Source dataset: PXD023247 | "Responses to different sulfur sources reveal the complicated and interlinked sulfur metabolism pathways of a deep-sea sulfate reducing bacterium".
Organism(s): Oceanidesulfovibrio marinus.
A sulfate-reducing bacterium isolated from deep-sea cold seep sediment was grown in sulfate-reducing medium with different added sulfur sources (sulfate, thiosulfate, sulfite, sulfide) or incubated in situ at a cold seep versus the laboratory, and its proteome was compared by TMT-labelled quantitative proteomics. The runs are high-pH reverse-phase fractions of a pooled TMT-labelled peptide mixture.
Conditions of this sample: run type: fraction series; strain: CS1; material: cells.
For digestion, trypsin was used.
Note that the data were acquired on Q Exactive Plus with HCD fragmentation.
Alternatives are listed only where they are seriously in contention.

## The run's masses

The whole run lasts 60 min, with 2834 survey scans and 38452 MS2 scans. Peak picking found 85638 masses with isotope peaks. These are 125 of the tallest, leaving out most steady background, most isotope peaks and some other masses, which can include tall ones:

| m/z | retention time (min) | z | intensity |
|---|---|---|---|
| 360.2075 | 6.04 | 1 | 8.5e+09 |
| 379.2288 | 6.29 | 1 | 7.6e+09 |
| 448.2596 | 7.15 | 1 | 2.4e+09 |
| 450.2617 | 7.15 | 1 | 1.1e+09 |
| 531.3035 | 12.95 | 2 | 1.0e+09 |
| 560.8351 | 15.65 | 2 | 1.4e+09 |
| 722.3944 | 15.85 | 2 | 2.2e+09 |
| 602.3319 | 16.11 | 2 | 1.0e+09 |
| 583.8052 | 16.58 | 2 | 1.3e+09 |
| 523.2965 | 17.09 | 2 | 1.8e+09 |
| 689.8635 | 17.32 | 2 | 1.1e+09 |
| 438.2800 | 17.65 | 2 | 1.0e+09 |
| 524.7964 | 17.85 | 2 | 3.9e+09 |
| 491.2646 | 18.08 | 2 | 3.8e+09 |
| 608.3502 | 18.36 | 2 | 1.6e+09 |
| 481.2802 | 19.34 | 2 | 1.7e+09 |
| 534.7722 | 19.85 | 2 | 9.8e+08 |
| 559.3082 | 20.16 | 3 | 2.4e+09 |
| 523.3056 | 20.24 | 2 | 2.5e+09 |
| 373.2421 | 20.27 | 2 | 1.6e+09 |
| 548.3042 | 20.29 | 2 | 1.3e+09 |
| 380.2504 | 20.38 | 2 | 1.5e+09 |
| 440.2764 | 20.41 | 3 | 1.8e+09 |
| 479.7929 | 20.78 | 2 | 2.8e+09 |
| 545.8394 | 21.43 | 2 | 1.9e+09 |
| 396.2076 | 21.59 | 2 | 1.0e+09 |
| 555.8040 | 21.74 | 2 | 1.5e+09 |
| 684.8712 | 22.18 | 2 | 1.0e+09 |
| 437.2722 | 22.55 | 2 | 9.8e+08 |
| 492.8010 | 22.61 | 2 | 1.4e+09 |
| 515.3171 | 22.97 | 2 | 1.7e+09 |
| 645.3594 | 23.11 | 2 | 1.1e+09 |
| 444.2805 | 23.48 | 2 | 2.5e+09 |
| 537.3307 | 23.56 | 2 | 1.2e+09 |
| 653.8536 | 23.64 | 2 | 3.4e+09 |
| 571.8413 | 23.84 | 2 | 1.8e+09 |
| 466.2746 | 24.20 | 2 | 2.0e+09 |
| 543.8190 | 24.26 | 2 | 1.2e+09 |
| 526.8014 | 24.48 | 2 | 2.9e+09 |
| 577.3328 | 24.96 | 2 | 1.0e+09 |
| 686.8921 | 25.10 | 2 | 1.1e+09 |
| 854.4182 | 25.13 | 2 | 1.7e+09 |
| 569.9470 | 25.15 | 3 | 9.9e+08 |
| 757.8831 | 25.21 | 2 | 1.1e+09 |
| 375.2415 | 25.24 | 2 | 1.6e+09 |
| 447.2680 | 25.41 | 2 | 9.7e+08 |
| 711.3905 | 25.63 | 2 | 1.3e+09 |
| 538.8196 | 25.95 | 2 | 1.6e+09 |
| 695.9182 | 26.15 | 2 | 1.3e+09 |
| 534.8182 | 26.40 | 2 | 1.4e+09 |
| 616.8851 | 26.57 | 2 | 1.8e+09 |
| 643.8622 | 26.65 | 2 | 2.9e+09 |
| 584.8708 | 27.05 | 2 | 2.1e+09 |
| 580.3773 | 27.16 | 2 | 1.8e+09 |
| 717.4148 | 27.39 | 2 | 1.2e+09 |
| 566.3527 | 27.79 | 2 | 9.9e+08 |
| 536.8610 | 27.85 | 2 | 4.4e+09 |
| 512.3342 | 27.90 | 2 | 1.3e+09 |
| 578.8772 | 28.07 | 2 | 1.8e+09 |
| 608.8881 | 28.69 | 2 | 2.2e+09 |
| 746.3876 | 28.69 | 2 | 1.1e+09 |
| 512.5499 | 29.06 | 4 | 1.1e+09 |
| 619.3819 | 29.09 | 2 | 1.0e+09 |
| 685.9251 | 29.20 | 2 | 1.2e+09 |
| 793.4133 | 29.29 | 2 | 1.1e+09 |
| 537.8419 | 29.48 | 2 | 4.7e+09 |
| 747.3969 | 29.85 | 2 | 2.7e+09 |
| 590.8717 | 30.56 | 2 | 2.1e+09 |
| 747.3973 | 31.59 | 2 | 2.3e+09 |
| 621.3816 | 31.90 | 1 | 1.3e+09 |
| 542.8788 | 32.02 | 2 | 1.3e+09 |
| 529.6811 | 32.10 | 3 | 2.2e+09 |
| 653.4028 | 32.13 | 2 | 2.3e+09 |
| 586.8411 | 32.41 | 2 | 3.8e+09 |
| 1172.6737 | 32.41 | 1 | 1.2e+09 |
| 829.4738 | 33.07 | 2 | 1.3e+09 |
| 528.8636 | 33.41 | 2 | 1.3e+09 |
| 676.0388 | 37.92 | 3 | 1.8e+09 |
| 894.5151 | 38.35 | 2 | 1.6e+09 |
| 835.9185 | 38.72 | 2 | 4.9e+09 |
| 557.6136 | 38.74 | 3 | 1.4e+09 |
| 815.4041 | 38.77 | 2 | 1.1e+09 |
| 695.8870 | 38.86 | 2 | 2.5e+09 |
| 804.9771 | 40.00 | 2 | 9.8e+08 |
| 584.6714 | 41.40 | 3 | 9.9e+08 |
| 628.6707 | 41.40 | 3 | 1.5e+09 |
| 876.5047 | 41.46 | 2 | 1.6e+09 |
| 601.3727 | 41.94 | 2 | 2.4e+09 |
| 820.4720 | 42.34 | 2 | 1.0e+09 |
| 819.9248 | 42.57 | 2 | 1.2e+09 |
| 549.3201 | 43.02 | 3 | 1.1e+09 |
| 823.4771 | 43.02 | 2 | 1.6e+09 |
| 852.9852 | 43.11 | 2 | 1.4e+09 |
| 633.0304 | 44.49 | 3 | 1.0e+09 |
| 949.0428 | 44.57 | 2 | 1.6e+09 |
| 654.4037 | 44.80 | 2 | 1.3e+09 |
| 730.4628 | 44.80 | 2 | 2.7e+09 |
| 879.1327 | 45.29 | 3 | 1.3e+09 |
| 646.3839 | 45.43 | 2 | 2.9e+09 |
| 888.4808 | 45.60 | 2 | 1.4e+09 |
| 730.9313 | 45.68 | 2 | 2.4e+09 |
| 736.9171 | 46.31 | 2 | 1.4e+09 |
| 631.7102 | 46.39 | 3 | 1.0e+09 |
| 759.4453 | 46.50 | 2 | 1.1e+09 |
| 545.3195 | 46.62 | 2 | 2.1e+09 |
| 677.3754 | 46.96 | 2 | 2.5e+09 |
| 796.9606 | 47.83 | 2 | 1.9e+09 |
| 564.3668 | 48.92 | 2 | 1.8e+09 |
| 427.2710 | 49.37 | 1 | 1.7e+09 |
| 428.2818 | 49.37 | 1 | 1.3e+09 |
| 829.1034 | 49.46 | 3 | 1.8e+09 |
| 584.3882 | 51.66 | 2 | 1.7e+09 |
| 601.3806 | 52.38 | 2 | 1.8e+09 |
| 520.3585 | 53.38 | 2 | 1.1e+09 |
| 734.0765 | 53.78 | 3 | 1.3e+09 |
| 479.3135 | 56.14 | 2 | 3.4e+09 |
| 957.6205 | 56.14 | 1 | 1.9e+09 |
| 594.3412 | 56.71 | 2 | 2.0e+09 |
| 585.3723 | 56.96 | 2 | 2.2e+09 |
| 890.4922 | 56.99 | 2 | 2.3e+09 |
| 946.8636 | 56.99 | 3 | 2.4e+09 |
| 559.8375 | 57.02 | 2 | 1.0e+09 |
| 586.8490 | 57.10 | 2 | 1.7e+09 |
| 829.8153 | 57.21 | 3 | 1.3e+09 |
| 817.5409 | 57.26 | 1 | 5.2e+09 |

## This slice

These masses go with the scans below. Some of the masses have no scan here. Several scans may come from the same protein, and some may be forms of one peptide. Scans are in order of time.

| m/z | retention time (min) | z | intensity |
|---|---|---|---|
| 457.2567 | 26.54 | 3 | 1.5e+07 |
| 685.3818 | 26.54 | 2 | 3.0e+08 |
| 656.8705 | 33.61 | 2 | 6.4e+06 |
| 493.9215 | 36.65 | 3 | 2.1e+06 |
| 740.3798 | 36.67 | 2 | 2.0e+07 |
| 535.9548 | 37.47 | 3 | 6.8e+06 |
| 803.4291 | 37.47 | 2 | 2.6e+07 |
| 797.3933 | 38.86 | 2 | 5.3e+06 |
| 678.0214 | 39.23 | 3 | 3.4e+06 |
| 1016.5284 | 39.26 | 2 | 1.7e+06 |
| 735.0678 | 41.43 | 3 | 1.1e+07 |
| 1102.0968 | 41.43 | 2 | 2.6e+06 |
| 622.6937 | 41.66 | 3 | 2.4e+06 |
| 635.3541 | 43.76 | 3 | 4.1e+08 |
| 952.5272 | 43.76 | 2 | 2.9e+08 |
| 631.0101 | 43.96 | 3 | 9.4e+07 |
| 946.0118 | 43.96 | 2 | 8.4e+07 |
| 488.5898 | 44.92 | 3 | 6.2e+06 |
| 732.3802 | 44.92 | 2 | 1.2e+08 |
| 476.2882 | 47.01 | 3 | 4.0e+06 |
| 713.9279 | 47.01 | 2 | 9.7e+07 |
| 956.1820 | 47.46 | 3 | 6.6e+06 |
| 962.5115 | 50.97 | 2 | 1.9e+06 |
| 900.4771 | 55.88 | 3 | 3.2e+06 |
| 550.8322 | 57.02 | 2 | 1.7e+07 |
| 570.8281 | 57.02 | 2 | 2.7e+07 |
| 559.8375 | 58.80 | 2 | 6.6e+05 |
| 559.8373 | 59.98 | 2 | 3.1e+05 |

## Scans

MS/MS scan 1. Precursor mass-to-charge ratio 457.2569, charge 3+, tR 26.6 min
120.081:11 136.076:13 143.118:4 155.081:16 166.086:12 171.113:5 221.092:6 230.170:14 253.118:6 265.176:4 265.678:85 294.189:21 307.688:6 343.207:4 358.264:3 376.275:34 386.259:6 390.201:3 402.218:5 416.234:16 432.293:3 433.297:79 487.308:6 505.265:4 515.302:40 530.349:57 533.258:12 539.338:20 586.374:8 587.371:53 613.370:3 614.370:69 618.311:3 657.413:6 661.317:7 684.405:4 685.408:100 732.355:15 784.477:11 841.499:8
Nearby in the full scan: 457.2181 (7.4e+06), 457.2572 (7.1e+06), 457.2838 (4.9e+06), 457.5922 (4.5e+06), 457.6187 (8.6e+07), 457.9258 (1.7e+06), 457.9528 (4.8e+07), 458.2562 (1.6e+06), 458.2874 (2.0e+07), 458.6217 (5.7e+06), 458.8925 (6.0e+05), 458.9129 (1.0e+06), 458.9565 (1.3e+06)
Leading candidate: [TMT6plex]-C[Carbamidomethyl]LDGGVYK[TMT6plex]
Probability correct: 90%
Protein: WD40 repeat domain-containing protein (DQK91_09075, A0A6P1ZGB4)
Peak annotations:
136.08	immonium Y
230.17	intact tag
358.26	y1-H2O
376.28	y1
390.20	b1
539.34	y2
618.31	b3
732.36	b5
Further peaks fit a co-eluting peptide: [TMT6plex]-GEVVAVGPGK[TMT6plex] (3+, m/z 457.62): b2 416.23, y2 433.30, b3 515.30, y3 530.35, y4 587.37, b4 614.37, b5 685.41, b6 784.48, b7 841.50

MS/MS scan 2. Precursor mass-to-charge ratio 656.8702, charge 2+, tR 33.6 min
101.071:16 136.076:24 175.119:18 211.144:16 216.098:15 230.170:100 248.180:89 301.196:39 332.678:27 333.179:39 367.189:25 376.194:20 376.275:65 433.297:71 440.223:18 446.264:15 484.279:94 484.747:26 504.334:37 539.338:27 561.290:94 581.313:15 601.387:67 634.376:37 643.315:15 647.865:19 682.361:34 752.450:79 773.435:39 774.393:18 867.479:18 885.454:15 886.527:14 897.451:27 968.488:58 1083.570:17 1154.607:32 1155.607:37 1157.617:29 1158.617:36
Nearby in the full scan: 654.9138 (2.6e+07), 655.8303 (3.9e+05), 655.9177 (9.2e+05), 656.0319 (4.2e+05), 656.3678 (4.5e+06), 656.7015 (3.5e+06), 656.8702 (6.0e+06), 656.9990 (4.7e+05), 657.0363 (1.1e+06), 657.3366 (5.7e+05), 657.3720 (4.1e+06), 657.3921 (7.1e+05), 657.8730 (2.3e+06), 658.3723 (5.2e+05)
Relative to scan 1, the neutral mass is about 57.02 Da lighter. Recurring here: that scan's y1 and y2. Moved by the same mass: that scan's b1 to 333.18, b3 to 561.29.
Leading candidate: [TMT6plex]-CLDGGVYK[TMT6plex]
Probability correct: 98%
Protein: WD40 repeat domain-containing protein (DQK91_09075, A0A6P1ZGB4)
Peak annotations:
136.08	immonium Y
230.17	intact tag
333.18	b1
376.28	y1
446.26	b2
539.34	y2
561.29	b3
647.87	prec-H2O++
752.45	y5
867.48	y6

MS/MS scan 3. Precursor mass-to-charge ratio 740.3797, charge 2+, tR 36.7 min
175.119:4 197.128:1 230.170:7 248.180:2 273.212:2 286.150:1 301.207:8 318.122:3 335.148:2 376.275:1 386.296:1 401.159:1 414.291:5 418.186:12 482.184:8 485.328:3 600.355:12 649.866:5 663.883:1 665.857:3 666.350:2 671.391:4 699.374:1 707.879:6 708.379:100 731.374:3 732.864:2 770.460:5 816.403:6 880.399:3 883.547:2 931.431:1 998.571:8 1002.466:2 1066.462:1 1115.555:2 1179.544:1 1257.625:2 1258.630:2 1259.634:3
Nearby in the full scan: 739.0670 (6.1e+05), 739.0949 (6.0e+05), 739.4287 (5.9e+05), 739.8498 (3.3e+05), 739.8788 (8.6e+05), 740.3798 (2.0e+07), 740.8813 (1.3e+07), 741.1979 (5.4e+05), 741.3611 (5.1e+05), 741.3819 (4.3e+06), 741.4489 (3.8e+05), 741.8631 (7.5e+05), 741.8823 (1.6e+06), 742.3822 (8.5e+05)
Leading candidate: [TMT6plex]-ALADAVLDM[Oxidation]C[Carbamidomethyl]R
Probability correct: 99%
Protein: Ribosomal silencing factor RsfS (rsfS, A0A6P1ZH61)
Peak annotations:
175.12	y1
230.17	intact tag
273.21	a1
301.21	b1
318.12	y2-NH3
335.15	y2
386.30	a2
414.29	b2
418.19	y3-CH4SO
482.18	y3
485.33	b3
600.36	b4
671.39	b5
708.38	prec-CH4SO++
731.37	prec-H2O++
770.46	b6
816.40	y7-CH4SO
880.40	y7
883.55	b7
931.43	y8-CH4SO
998.57	b8
1002.47	y9-CH4SO
1066.46	y9
1115.56	y10-CH4SO
1179.54	y10

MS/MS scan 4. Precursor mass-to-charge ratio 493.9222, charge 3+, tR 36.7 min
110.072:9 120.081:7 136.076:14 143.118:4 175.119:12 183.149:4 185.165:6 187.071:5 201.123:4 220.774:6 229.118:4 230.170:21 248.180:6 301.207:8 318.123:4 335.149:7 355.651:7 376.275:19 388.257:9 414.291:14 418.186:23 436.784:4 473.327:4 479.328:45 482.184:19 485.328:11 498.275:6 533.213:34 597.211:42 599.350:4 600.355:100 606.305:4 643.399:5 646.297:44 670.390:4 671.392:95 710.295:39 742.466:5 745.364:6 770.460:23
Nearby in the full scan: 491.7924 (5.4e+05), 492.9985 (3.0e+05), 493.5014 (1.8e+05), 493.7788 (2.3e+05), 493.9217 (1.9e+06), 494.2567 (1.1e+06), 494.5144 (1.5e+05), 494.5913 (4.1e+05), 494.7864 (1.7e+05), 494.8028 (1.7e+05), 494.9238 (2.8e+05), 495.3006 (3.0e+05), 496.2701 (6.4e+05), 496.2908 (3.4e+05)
Same neutral mass as scan 3, in a different charge state and at about the same time. Recurring here: scan 3's b2, b3, b4, b5, b6, y1, y2 and y3.
Leading candidate: [TMT6plex]-ALADAVLDM[Oxidation]C[Carbamidomethyl]R
Probability correct: 99%
Protein: Ribosomal silencing factor RsfS (rsfS, A0A6P1ZH61)
Peak annotations:
175.12	y1
187.07	AD internal
201.12	LD-CO internal
229.12	LD internal
230.17	intact tag
301.21	b1
318.12	y2-NH3
335.15	y2
355.65	y5++
414.29	b2
418.19	y3-CH4SO
482.18	y3
485.33	b3
533.21	y4-CH4SO
597.21	y4
600.36	b4
643.40	a5
646.30	y5-CH4SO
671.39	b5
710.30	y5
742.47	a6
745.36	y6-CH4SO
770.46	b6

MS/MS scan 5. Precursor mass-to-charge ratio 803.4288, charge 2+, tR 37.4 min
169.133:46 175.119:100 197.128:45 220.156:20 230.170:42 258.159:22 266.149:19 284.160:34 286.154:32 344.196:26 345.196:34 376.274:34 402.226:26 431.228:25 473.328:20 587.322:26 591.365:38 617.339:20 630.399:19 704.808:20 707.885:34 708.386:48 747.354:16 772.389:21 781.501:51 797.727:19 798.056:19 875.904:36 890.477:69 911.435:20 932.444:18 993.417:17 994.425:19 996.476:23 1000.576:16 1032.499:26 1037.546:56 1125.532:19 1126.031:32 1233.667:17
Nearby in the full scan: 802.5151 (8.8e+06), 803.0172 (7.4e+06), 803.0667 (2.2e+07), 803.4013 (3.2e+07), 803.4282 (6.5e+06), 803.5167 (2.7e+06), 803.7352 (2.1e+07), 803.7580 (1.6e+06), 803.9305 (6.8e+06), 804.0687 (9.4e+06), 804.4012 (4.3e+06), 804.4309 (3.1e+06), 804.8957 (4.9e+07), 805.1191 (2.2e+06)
Leading candidate: VWSPVFSPDSQK[TMT6plex]
Probability correct: 99%
Protein: WD40 repeat domain-containing protein (DQK91_09075, A0A6P1ZGB4)
Peak annotations:
230.17	intact tag
258.16	a2
266.15	SPV-H2O internal
284.16	SPV internal
286.15	b2
344.20	PVF internal
376.27	y1
431.23	SPVF internal
591.37	y3
617.34	y9++
890.48	y6
1037.55	y7
1233.67	y9

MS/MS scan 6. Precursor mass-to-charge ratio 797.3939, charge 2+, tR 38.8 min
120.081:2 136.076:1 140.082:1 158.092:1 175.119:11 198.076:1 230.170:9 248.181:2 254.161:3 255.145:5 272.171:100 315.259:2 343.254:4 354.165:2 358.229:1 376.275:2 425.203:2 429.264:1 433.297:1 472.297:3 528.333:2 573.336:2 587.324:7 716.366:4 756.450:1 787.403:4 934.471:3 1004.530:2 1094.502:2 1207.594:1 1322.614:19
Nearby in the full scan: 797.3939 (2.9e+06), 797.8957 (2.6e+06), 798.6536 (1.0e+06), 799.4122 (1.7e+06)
Leading candidate: [TMT6plex]-IEDEAFC[Carbamidomethyl]LDPR
Probability correct: 99%
Protein: L-seryl-tRNA(Sec) selenium transferase (selA, A0ABX6NFL0)
Peak annotations:
120.08	immonium F
158.09	y1-NH3
175.12	y1
230.17	intact tag
254.16	y2-H2O
255.15	y2-NH3
272.17	y2
315.26	a1
343.25	b1
472.30	b2
587.32	b3
716.37	b4
787.40	b5
934.47	b6
1094.50	b7
1207.59	b8
1322.61	b9

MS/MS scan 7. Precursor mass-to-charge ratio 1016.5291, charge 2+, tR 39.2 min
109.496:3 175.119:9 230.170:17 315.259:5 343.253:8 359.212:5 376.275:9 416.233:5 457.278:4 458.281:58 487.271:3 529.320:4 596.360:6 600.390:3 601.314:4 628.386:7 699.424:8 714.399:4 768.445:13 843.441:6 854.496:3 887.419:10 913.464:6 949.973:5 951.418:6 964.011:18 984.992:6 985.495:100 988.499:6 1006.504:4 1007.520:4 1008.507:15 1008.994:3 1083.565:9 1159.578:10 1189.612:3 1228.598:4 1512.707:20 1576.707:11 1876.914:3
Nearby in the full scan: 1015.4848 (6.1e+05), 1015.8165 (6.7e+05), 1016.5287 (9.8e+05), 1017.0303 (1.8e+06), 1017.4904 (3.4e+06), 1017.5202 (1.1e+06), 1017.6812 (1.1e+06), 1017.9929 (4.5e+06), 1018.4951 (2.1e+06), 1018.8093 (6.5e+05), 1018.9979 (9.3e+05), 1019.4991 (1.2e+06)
Leading candidate: [TMT6plex]-EQNIEYLGMEGYK[TMT6plex]
Probability correct: 99%
Protein: Ribosomal silencing factor RsfS (rsfS, A0A6P1ZH61)
Peak annotations:
230.17	intact tag
359.21	b1
376.28	y1
487.27	b2
596.36	y3
601.31	b3
714.40	b4
843.44	b5
913.46	y6
988.50	b6-H2O
1006.50	b6
1007.52	prec-H2O++
1159.58	b8-NH3
1189.61	y8
Further peaks fit a co-eluting peptide: [TMT6plex]-IDPWLNDGM[Oxidation]NSEIER (2+, m/z 1017.49): y1 175.12, b2 458.28, b5 854.50, y8 951.42, b7 1083.57, y13 1576.71

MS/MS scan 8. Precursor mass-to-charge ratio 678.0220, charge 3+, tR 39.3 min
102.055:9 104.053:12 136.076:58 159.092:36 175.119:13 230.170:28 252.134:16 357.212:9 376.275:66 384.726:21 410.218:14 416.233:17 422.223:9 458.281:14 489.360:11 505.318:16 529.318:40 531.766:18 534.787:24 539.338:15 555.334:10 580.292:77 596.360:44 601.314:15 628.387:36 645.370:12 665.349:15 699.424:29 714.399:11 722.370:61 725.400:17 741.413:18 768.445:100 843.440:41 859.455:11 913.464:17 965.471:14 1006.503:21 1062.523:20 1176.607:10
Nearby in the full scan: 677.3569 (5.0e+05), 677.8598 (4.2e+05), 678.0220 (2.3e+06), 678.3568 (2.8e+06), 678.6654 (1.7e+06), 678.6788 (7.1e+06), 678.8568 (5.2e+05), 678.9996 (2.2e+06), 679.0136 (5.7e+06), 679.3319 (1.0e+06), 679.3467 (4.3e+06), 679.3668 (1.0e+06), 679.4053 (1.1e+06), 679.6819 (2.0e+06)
Same neutral mass as scan 7, in a different charge state and at about the same time. Shared peaks include that scan's b3, b4, b5, b6, y1, y3 and y6.
Leading candidate: [TMT6plex]-EQNIEYLGMEGYK[TMT6plex]
Probability correct: 99%
Protein: Ribosomal silencing factor RsfS (rsfS, A0A6P1ZH61)
Peak annotations:
102.06	immonium E
104.05	immonium M
136.08	immonium Y
230.17	intact tag
376.28	y1
539.34	y2
596.36	y3
601.31	b3
714.40	b4
725.40	y4
843.44	b5
913.46	y6
1006.50	b6
1176.61	b8

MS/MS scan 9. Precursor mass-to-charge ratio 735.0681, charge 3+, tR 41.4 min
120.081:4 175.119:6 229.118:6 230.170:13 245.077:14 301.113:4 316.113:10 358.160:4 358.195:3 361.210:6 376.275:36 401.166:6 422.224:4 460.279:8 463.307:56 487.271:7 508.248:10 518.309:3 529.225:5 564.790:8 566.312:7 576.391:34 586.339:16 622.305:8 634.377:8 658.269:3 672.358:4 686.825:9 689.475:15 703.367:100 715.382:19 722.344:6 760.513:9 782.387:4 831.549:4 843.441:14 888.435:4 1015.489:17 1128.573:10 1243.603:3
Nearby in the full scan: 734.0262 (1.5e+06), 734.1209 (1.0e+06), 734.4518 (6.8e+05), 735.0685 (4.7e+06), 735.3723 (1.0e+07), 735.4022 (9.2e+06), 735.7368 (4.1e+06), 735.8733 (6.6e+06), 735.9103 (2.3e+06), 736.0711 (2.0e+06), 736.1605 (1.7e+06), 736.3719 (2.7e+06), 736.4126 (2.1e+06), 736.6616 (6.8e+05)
Leading candidate: [TMT6plex]-AGEVEQGDLDEAALLSK[TMT6plex]
Probability correct: 99%
Protein: L-seryl-tRNA(Sec) selenium transferase (selA, A0ABX6NFL0)
Peak annotations:
229.12	EV internal
230.17	intact tag
245.08	DE internal
301.11	QGD internal
316.11	DEA internal
358.16	EVE internal
376.28	y1
401.17	GDLD internal
463.31	y2
487.27	b3
576.39	y3
586.34	b4
689.48	y4
715.38	b5
760.51	y5
831.55	y6
843.44	b6
1015.49	b8
1128.57	b9
1243.60	b10

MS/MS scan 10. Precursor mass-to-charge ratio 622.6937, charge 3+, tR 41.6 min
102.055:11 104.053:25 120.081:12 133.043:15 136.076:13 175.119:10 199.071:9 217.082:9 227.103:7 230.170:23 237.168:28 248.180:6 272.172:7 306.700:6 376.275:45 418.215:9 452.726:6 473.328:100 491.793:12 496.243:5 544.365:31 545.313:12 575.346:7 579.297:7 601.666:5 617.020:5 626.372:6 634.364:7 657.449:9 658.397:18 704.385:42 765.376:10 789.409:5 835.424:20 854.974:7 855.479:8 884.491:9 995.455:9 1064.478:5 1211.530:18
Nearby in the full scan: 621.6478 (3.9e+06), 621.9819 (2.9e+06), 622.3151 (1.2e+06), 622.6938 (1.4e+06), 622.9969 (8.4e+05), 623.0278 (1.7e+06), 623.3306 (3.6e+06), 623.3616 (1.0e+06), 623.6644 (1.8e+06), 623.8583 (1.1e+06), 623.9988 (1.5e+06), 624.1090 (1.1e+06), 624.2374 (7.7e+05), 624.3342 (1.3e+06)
Leading candidate: [TMT6plex]-EVSIPELQEIARPR
Probability correct: 90%
Protein: L-seryl-tRNA(Sec) selenium transferase (selA, A0ABX6NFL0)
Peak annotations:
102.06	immonium E
175.12	y1
230.17	intact tag
272.17	y2
306.70	y5++
491.79	y8++
545.31	b3
617.02	prec-NH3+++
658.40	b4
884.49	b6
Further peaks fit a co-eluting peptide: [TMT6plex]-TMLEMC[Carbamidomethyl]SEIAPK[TMT6plex] (3+, m/z 623.33): y1 376.28, y2 473.33, y3 544.37, b3 575.35, y4 657.45, b4 704.39, b5 835.42, b6 995.46, b8 1211.53

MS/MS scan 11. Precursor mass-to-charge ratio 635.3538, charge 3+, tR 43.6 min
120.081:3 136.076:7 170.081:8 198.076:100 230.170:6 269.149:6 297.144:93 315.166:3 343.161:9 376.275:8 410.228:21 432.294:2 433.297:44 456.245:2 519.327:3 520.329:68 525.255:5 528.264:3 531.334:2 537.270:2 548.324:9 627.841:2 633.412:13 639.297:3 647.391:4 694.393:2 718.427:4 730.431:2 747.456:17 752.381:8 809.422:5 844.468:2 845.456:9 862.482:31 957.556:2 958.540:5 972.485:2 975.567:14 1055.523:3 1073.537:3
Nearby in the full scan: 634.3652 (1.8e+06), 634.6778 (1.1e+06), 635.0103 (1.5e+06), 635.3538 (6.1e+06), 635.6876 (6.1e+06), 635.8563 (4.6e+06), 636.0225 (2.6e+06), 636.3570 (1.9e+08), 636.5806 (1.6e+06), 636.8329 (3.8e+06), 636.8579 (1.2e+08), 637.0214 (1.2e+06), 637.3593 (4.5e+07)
Leading candidate: [TMT6plex]-TSLYDYTIAVDGK[TMT6plex]
Probability correct: 99%
Protein: WD40 repeat domain-containing protein (DQK91_09075, A0A6P1ZGB4)
Peak annotations:
136.08	immonium Y
230.17	intact tag
376.28	y1
433.30	y2
531.33	b3
548.32	y3
647.39	y4
694.39	b4
718.43	y5
809.42	b5
972.49	b6
1055.52	b7-H2O
1073.54	b7

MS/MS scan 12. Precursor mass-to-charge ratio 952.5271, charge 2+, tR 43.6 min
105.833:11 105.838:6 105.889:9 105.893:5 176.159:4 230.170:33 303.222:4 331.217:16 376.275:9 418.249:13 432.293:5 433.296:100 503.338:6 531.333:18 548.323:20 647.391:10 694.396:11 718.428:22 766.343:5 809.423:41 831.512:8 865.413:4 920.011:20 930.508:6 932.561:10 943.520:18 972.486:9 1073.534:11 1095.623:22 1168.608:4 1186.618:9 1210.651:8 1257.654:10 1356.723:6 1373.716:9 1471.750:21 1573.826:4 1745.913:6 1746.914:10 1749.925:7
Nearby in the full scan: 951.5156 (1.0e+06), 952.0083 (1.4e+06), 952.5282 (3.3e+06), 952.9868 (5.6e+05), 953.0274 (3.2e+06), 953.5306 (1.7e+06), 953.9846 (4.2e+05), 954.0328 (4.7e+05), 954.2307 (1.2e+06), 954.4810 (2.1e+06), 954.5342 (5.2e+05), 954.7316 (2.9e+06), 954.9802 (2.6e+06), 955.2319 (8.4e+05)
The same neutral mass as scan 11, at another charge and at about the same time. Recurring here: scan 11's b5, b6, b7, y1, y2, y3, y4 and y5.
Leading candidate: [TMT6plex]-TSLYDYTIAVDGK[TMT6plex]
Probability correct: 99%
Protein: WD40 repeat domain-containing protein (DQK91_09075, A0A6P1ZGB4)
Peak annotations:
230.17	intact tag
303.22	a1
331.22	b1
376.28	y1
418.25	b2
433.30	y2
503.34	a3
531.33	b3
548.32	y3
647.39	y4
694.40	b4
718.43	y5
809.42	b5
831.51	y6
932.56	y7
943.52	prec-H2O++
972.49	b6
1073.53	b7
1095.62	y8
1168.61	b8-H2O
1186.62	b8
1210.65	y9
1257.65	b9
1356.72	b10
1373.72	y10
1471.75	b11
1573.83	y12

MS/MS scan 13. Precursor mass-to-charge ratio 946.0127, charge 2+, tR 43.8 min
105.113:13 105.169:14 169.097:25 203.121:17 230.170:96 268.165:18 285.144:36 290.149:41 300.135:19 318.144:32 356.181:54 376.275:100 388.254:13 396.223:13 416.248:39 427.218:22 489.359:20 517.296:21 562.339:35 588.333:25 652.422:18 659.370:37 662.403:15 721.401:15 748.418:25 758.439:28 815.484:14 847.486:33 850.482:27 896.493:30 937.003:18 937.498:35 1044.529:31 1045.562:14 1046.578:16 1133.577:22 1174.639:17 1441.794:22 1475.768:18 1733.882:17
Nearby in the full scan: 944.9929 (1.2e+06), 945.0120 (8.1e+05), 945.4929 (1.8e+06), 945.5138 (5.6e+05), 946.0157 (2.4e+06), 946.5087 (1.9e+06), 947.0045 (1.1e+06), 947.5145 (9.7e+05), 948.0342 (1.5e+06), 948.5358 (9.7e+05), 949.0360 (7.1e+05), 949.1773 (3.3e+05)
Leading candidate: [TMT6plex]-WTAAVNGDVWGEK[TMT6plex]
Probability correct: 99%
Protein: WD40 repeat domain-containing protein (DQK91_09075, A0A6P1ZGB4)
Peak annotations:
230.17	intact tag
376.28	y1
388.25	a1
416.25	b1
517.30	b2
562.34	y3
588.33	b3
659.37	b4
748.42	y4
758.44	b5
847.49	y5
937.00	prec-H2O++
937.50	prec-NH3++
1044.53	b8
1133.58	y8
1475.77	y12

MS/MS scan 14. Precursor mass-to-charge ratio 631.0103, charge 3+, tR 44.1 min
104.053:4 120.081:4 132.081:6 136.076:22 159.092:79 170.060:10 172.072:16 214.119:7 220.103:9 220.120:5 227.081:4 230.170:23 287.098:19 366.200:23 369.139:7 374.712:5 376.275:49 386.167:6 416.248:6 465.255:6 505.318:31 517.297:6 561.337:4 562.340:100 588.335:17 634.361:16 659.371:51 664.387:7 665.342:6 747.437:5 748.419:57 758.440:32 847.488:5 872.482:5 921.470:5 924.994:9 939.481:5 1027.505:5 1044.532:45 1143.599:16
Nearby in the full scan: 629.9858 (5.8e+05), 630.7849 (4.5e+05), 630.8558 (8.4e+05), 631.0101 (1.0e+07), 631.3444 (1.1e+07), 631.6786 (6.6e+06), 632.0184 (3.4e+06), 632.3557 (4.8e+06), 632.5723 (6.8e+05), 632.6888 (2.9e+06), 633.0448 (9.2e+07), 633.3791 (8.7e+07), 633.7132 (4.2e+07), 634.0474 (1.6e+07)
Same neutral mass as scan 13, at another charge and at about the same time. Shared peaks include scan 13's b3, b4, b5, b8, y1, y3, y4 and y5.
Leading candidate: [TMT6plex]-WTAAVNGDVWGEK[TMT6plex]
Probability correct: 99%
Protein: WD40 repeat domain-containing protein (DQK91_09075, A0A6P1ZGB4)
Peak annotations:
159.09	immonium W
172.07	NG internal
214.12	VN internal
230.17	intact tag
287.10	NGD internal
366.20	y4-NH3++
374.71	y4++
376.28	y1
386.17	VNGD internal
416.25	b1
505.32	y2
517.30	b2
562.34	y3
588.34	b3
659.37	b4
748.42	y4
758.44	b5
847.49	y5
872.48	b6
1027.51	b8-NH3
1044.53	b8
1143.60	b9

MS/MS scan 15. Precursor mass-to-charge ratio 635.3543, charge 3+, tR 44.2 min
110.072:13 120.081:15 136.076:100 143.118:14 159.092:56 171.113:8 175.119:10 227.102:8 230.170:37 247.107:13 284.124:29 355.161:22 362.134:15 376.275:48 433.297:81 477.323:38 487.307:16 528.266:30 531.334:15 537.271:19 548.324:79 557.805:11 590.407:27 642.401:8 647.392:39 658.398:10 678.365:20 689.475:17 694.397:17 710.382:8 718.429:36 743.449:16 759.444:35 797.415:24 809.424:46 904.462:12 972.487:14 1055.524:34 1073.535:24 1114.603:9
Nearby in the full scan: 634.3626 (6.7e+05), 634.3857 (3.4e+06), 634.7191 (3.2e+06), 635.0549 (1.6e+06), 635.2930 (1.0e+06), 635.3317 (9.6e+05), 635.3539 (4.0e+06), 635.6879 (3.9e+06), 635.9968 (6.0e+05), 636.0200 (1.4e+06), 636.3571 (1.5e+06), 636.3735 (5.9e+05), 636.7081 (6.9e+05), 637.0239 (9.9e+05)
The same neutral mass as scan 12, in a different charge state. Shared peaks include scan 12's b5, b6, b7, y1, y2, y3, y4 and y5.
Leading candidate: [TMT6plex]-TSLYDYTIAVDGK[TMT6plex]
Probability correct: 99%
Protein: WD40 repeat domain-containing protein (DQK91_09075, A0A6P1ZGB4)
Peak annotations:
136.08	immonium Y
143.12	AV-CO internal
171.11	AV internal
230.17	intact tag
376.28	y1
433.30	y2
531.33	b3
548.32	y3
647.39	y4
694.40	b4
718.43	y5
809.42	b5
972.49	b6
1055.52	b7-H2O
1073.54	b7

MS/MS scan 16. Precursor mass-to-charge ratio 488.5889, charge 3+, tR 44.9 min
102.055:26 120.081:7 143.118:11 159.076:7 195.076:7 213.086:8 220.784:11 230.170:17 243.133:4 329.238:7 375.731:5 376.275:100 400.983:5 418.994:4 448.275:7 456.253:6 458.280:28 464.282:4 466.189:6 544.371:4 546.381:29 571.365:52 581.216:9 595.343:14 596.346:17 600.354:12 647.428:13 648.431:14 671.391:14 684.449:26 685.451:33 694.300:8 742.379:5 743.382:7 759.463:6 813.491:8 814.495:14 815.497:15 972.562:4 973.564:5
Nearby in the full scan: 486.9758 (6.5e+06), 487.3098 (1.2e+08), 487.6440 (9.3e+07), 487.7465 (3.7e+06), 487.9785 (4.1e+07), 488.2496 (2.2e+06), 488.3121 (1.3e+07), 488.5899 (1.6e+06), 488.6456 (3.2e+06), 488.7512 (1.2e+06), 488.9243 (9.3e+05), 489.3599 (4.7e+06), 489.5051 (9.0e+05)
Compared with scan 4, this peptide measures about 16.00 Da lighter. Recurring here: that scan's b4 and b5. Shifted by that mass: scan 4's y3 to 466.19, y4 to 581.22, y5 to 694.30.
Leading candidate: [TMT6plex]-ALADAVLDMC[Carbamidomethyl]R
Probability correct: 90%
Protein: Ribosomal silencing factor RsfS (rsfS, A0A6P1ZH61)
Peak annotations:
230.17	intact tag
466.19	y3
581.22	y4
600.35	b4
671.39	b5
694.30	y5
Further peaks fit a co-eluting peptide: [TMT6plex]-VELLETGIK[TMT6plex] (3+, m/z 487.31): y1 376.28, b2 458.28, y3 546.38, b3 571.37, y4 647.43, b4 684.45, b5 813.49

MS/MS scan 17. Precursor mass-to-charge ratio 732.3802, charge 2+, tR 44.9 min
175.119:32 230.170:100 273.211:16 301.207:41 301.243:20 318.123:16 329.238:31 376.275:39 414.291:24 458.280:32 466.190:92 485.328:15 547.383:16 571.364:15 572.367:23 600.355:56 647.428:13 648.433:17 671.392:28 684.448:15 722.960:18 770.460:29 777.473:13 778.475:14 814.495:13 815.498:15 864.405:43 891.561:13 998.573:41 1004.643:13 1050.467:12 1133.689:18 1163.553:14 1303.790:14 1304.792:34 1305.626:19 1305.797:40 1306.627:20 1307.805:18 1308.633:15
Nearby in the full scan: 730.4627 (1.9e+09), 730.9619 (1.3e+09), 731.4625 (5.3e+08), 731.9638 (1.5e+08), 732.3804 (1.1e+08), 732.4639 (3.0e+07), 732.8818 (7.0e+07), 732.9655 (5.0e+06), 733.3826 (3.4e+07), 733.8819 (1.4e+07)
The same neutral mass as scan 16, at another charge and at about the same time. The peaks in common include that scan's b4, b5 and y3.
Leading candidate: [TMT6plex]-ALADAVLDMC[Carbamidomethyl]R
Probability correct: 99%
Protein: Ribosomal silencing factor RsfS (rsfS, A0A6P1ZH61)
Peak annotations:
175.12	y1
230.17	intact tag
273.21	a1
301.21	b1
318.12	y2-NH3
414.29	b2
466.19	y3
485.33	b3
600.36	b4
671.39	b5
770.46	b6
864.41	y7
998.57	b8
1050.47	y9
1163.55	y10

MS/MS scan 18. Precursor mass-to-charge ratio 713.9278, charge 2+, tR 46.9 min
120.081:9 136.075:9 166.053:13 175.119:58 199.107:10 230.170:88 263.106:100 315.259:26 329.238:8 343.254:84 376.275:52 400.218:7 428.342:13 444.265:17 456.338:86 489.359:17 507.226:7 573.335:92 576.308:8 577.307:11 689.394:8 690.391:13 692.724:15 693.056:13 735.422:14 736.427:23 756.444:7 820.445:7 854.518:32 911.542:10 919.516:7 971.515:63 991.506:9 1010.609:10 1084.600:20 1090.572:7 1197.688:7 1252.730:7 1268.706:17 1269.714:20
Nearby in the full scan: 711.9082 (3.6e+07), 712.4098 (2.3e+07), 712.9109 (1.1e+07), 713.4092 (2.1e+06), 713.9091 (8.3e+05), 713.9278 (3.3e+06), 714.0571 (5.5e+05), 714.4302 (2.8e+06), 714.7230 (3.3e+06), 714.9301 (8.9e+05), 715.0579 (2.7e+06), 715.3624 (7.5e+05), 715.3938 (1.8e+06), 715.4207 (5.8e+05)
Leading candidate: [TMT6plex]-LLPSVDGVLER
Probability correct: 99%
Protein: L-seryl-tRNA(Sec) selenium transferase (selA, A0ABX6NFL0)
Peak annotations:
175.12	y1
230.17	intact tag
315.26	a1
343.25	b1
400.22	y3-NH3
428.34	a2
456.34	b2
573.34	y5
854.52	b6
911.54	b7
971.52	y9
1010.61	b8
1084.60	y10
1252.73	b10

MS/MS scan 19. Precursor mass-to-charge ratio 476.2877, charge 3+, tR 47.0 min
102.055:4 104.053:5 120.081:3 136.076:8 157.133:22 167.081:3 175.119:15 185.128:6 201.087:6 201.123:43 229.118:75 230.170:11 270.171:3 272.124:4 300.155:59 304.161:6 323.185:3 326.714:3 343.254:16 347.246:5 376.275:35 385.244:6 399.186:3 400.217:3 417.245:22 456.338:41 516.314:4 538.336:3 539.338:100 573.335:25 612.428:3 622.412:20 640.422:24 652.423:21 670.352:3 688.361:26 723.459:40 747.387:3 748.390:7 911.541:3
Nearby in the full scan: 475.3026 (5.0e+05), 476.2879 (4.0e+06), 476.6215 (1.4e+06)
The same neutral mass as scan 18, in a different charge state and at about the same time. Shared peaks include scan 18's b1, b2, b7, y1 and y5.
Leading candidate: [TMT6plex]-LLPSVDGVLER
Probability correct: 99%
Protein: L-seryl-tRNA(Sec) selenium transferase (selA, A0ABX6NFL0)
Peak annotations:
102.06	immonium E
175.12	y1
230.17	intact tag
272.12	VDG internal
304.16	y2
343.25	b1
399.19	PSVD internal
400.22	y3-NH3
417.25	y3
456.34	b2
516.31	y4
573.34	y5
612.43	a4
622.41	b4-H2O
640.42	b4
670.35	y6-H2O
688.36	y6
911.54	b7

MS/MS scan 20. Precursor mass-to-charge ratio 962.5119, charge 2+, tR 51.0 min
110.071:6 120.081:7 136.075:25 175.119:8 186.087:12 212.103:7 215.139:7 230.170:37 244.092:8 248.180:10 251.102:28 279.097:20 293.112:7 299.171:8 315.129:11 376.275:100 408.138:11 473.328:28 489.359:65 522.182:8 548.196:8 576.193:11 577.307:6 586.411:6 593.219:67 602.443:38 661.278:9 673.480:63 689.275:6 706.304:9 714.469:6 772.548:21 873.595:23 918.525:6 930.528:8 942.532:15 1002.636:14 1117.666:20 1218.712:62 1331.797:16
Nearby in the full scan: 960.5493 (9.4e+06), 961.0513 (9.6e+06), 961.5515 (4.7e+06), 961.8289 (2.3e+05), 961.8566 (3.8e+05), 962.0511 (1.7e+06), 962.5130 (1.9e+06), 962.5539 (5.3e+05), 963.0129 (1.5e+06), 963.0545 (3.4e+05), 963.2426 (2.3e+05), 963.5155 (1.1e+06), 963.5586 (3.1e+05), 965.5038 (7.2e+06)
Leading candidate: DYENAITDETVALLK[TMT6plex]
Probability correct: 99%
Protein: L-seryl-tRNA(Sec) selenium transferase (selA, A0ABX6NFL0)
Peak annotations:
136.08	immonium Y
186.09	NA internal
215.14	IT internal
230.17	intact tag
244.09	EN internal
251.10	a2
279.10	b2
293.11	YE internal
299.17	NAI internal
315.13	ENA internal
376.28	y1
408.14	b3
489.36	y2
522.18	b4
576.19	b5-NH3
593.22	b5
602.44	y3
673.48	y4
689.28	b6-NH3
706.30	b6
772.55	y5
873.60	y6
1002.64	y7
1117.67	y8
1218.71	y9
1331.80	y10

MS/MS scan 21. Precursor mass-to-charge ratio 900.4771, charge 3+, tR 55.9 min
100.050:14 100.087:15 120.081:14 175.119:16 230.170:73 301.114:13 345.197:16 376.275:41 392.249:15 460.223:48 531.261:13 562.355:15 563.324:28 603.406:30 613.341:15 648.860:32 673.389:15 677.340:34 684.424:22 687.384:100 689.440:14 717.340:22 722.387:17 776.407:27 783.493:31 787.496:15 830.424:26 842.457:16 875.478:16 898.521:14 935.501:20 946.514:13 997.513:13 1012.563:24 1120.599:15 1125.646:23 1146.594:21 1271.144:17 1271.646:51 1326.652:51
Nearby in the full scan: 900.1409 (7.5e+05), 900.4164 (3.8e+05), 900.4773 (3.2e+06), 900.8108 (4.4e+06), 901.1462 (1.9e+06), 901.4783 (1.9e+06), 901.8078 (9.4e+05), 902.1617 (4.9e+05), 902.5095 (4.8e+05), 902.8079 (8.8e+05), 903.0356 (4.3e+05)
Leading candidate: [TMT6plex]-DDAWIWK[TMT6plex]PTMFQC[Carbamidomethyl]WK[TMT6plex]
Probability correct: 99%
Protein: WD40 repeat domain-containing protein (DQK91_09075, A0A6P1ZGB4)
Peak annotations:
120.08	immonium F
230.17	intact tag
345.20	b1
376.28	y1
460.22	b2
531.26	b3
562.36	y2
687.38	b7++
717.34	b4
722.39	y3
830.42	b5
842.46	y9++
935.50	y10++
997.51	y5
1120.60	y13++
1326.65	y8

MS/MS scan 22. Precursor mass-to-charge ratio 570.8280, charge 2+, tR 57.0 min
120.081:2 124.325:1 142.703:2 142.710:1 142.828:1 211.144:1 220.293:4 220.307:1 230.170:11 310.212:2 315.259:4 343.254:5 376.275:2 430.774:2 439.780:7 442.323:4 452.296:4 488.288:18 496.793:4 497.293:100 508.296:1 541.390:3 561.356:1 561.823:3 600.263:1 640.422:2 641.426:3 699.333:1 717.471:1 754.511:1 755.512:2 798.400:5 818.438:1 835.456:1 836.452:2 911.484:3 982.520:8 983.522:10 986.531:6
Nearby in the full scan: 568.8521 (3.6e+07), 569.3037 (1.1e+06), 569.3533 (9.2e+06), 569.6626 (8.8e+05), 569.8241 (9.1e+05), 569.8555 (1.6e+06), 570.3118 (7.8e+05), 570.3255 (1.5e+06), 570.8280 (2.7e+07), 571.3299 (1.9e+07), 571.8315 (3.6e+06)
Leading candidate: [TMT6plex]-IVVPISDF with a sodium ion in place of a proton (+21.982 Da) (unlocalised)
Probability correct: 40%
Protein: WD40 repeat domain-containing protein (DQK91_09075, A0A6P1ZGB4), if the peptide is right
Peak annotations:
120.08	immonium F
230.17	intact tag
315.26	a1
343.25	b1
442.32	b2
541.39	b3
561.82	prec-H2O++
600.26	y5
699.33	y6
798.40	y7

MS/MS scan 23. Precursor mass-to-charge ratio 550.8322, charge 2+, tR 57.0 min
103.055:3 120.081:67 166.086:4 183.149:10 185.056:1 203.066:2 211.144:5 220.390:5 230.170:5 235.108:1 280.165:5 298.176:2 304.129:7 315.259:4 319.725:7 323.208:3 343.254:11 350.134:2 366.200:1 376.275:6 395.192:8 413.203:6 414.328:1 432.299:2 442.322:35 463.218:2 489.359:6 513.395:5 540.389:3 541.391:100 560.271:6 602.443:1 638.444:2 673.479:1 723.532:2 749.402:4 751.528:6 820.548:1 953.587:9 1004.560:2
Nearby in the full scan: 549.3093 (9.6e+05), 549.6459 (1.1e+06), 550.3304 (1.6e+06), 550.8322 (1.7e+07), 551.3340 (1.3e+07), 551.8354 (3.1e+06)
Leading candidate: [TMT6plex]-IVVPIS[Dehydrated]DF
Probability correct: 45%
Competing matches: [TMT6plex]-IVVPISD[Dehydrated]F - 40%
Protein: WD40 repeat domain-containing protein (DQK91_09075, A0A6P1ZGB4)
Peak annotations under the best match:
120.08	immonium F
166.09	y1
183.15	PI-CO internal
185.06	S[Dehydrated]D internal
211.14	PI internal
230.17	intact tag
280.17	PIS[Dehydrated] internal
315.26	a1
343.25	b1
350.13	y3
395.19	PIS[Dehydrated]D internal
414.33	a2
442.32	b2
463.22	y4
513.40	a3
541.39	b3
560.27	y5
638.44	b4
723.53	a5
751.53	b5
820.55	b6

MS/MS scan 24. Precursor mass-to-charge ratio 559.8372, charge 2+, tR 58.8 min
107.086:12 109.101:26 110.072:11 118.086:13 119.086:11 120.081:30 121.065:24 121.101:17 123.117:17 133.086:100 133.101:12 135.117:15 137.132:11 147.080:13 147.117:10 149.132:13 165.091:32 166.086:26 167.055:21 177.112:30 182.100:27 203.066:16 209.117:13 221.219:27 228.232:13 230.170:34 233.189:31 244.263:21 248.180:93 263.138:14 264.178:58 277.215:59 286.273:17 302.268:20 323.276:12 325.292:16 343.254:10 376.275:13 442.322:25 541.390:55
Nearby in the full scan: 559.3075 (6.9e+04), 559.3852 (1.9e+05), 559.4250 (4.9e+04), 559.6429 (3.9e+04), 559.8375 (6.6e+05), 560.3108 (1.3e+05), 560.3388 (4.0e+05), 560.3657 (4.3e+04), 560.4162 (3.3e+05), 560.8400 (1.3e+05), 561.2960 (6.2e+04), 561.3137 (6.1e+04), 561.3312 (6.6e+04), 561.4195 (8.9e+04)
Leading candidate: [TMT6plex]-IVVPISDF
Probability correct: 90%
Protein: WD40 repeat domain-containing protein (DQK91_09075, A0A6P1ZGB4)
Peak annotations:
120.08	immonium F
166.09	y1
230.17	intact tag
343.25	b1
442.32	b2
541.39	b3

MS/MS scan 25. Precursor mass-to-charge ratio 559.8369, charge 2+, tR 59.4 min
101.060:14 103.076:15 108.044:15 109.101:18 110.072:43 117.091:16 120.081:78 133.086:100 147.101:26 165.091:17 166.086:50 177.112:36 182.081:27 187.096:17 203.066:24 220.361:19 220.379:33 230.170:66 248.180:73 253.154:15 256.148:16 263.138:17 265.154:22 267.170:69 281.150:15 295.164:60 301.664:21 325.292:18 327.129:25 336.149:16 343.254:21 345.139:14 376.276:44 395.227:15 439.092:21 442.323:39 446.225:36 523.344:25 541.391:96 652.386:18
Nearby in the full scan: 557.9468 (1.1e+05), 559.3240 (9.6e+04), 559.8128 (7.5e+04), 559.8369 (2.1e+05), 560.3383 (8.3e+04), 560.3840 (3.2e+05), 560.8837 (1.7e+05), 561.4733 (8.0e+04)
Same precursor as scan 24. Shared peaks include that scan's b1, b2, b3 and y1.
Leading candidate: [TMT6plex]-IVVPISDF
Probability correct: 95%
Protein: WD40 repeat domain-containing protein (DQK91_09075, A0A6P1ZGB4)
Peak annotations:
120.08	immonium F
166.09	y1
230.17	intact tag
343.25	b1
442.32	b2
541.39	b3

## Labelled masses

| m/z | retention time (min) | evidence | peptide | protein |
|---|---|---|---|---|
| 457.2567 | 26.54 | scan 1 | [TMT6plex]-C[Carbamidomethyl]LDGGVYK[TMT6plex] | WD40 repeat domain-containing protein (A0A6P1ZGB4) |
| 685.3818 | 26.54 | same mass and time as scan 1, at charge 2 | [TMT6plex]-C[Carbamidomethyl]LDGGVYK[TMT6plex] | WD40 repeat domain-containing protein (A0A6P1ZGB4) |
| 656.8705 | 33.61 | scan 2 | [TMT6plex]-CLDGGVYK[TMT6plex] | WD40 repeat domain-containing protein (A0A6P1ZGB4) |
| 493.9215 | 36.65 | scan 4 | [TMT6plex]-ALADAVLDM[Oxidation]C[Carbamidomethyl]R | rsfS |
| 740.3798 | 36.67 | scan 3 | [TMT6plex]-ALADAVLDM[Oxidation]C[Carbamidomethyl]R | rsfS |
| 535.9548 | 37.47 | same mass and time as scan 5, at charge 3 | VWSPVFSPDSQK[TMT6plex] | WD40 repeat domain-containing protein (A0A6P1ZGB4) |
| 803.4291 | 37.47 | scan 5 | VWSPVFSPDSQK[TMT6plex] | WD40 repeat domain-containing protein (A0A6P1ZGB4) |
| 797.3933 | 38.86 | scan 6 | [TMT6plex]-IEDEAFC[Carbamidomethyl]LDPR | selA |
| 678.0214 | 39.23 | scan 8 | [TMT6plex]-EQNIEYLGMEGYK[TMT6plex] | rsfS |
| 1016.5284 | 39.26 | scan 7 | [TMT6plex]-EQNIEYLGMEGYK[TMT6plex] | rsfS |
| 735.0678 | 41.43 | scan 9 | [TMT6plex]-AGEVEQGDLDEAALLSK[TMT6plex] | selA |
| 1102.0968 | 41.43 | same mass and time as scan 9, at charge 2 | [TMT6plex]-AGEVEQGDLDEAALLSK[TMT6plex] | selA |
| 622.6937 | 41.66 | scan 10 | [TMT6plex]-EVSIPELQEIARPR | selA |
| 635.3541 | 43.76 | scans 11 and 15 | [TMT6plex]-TSLYDYTIAVDGK[TMT6plex] | WD40 repeat domain-containing protein (A0A6P1ZGB4) |
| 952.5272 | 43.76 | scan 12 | [TMT6plex]-TSLYDYTIAVDGK[TMT6plex] | WD40 repeat domain-containing protein (A0A6P1ZGB4) |
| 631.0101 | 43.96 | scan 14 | [TMT6plex]-WTAAVNGDVWGEK[TMT6plex] | WD40 repeat domain-containing protein (A0A6P1ZGB4) |
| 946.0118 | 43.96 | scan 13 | [TMT6plex]-WTAAVNGDVWGEK[TMT6plex] | WD40 repeat domain-containing protein (A0A6P1ZGB4) |
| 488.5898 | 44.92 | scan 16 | [TMT6plex]-ALADAVLDMC[Carbamidomethyl]R | rsfS |
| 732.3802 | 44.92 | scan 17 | [TMT6plex]-ALADAVLDMC[Carbamidomethyl]R | rsfS |
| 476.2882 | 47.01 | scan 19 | [TMT6plex]-LLPSVDGVLER | selA |
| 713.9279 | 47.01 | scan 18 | [TMT6plex]-LLPSVDGVLER | selA |
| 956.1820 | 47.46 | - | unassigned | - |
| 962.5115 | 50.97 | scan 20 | DYENAITDETVALLK[TMT6plex] | selA |
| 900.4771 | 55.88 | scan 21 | [TMT6plex]-DDAWIWK[TMT6plex]PTMFQC[Carbamidomethyl]WK[TMT6plex] | WD40 repeat domain-containing protein (A0A6P1ZGB4) |
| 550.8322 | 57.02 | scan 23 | [TMT6plex]-IVVPIS[Dehydrated]DF (site uncertain) | WD40 repeat domain-containing protein (A0A6P1ZGB4) |
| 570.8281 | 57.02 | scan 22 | [TMT6plex]-IVVPISDF, carrying a sodium ion in place of a proton (+21.982 Da) at an undetermined site (only a guess) | WD40 repeat domain-containing protein (A0A6P1ZGB4), if the peptide is right |
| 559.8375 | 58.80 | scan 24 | [TMT6plex]-IVVPISDF | WD40 repeat domain-containing protein (A0A6P1ZGB4) |
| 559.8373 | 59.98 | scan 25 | [TMT6plex]-IVVPISDF | WD40 repeat domain-containing protein (A0A6P1ZGB4) |

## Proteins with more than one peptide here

- Scans 1, 2, 5, 11, 12, 13, 14, 15, 21, 23, 24 and 25: 6 peptides of WD40 repeat domain-containing protein (DQK91_09075, A0A6P1ZGB4). These scans cover residues 214-226, 262-276, 297-309, 391-402, 407-414 and 416-423 of its 423 residues. Scan 22 may belong here too.
- Scans 3, 4, 7, 8, 16 and 17: 2 peptides of Ribosomal silencing factor RsfS (rsfS, A0A6P1ZH61). These scans cover residues 60-83 of its 141 residues.
- Scans 6, 9, 10, 18, 19 and 20: 5 peptides of L-seryl-tRNA(Sec) selenium transferase (selA, A0ABX6NFL0). These scans cover residues 10-20, 52-68, 211-225, 239-252 and 438-448 of its 470 residues.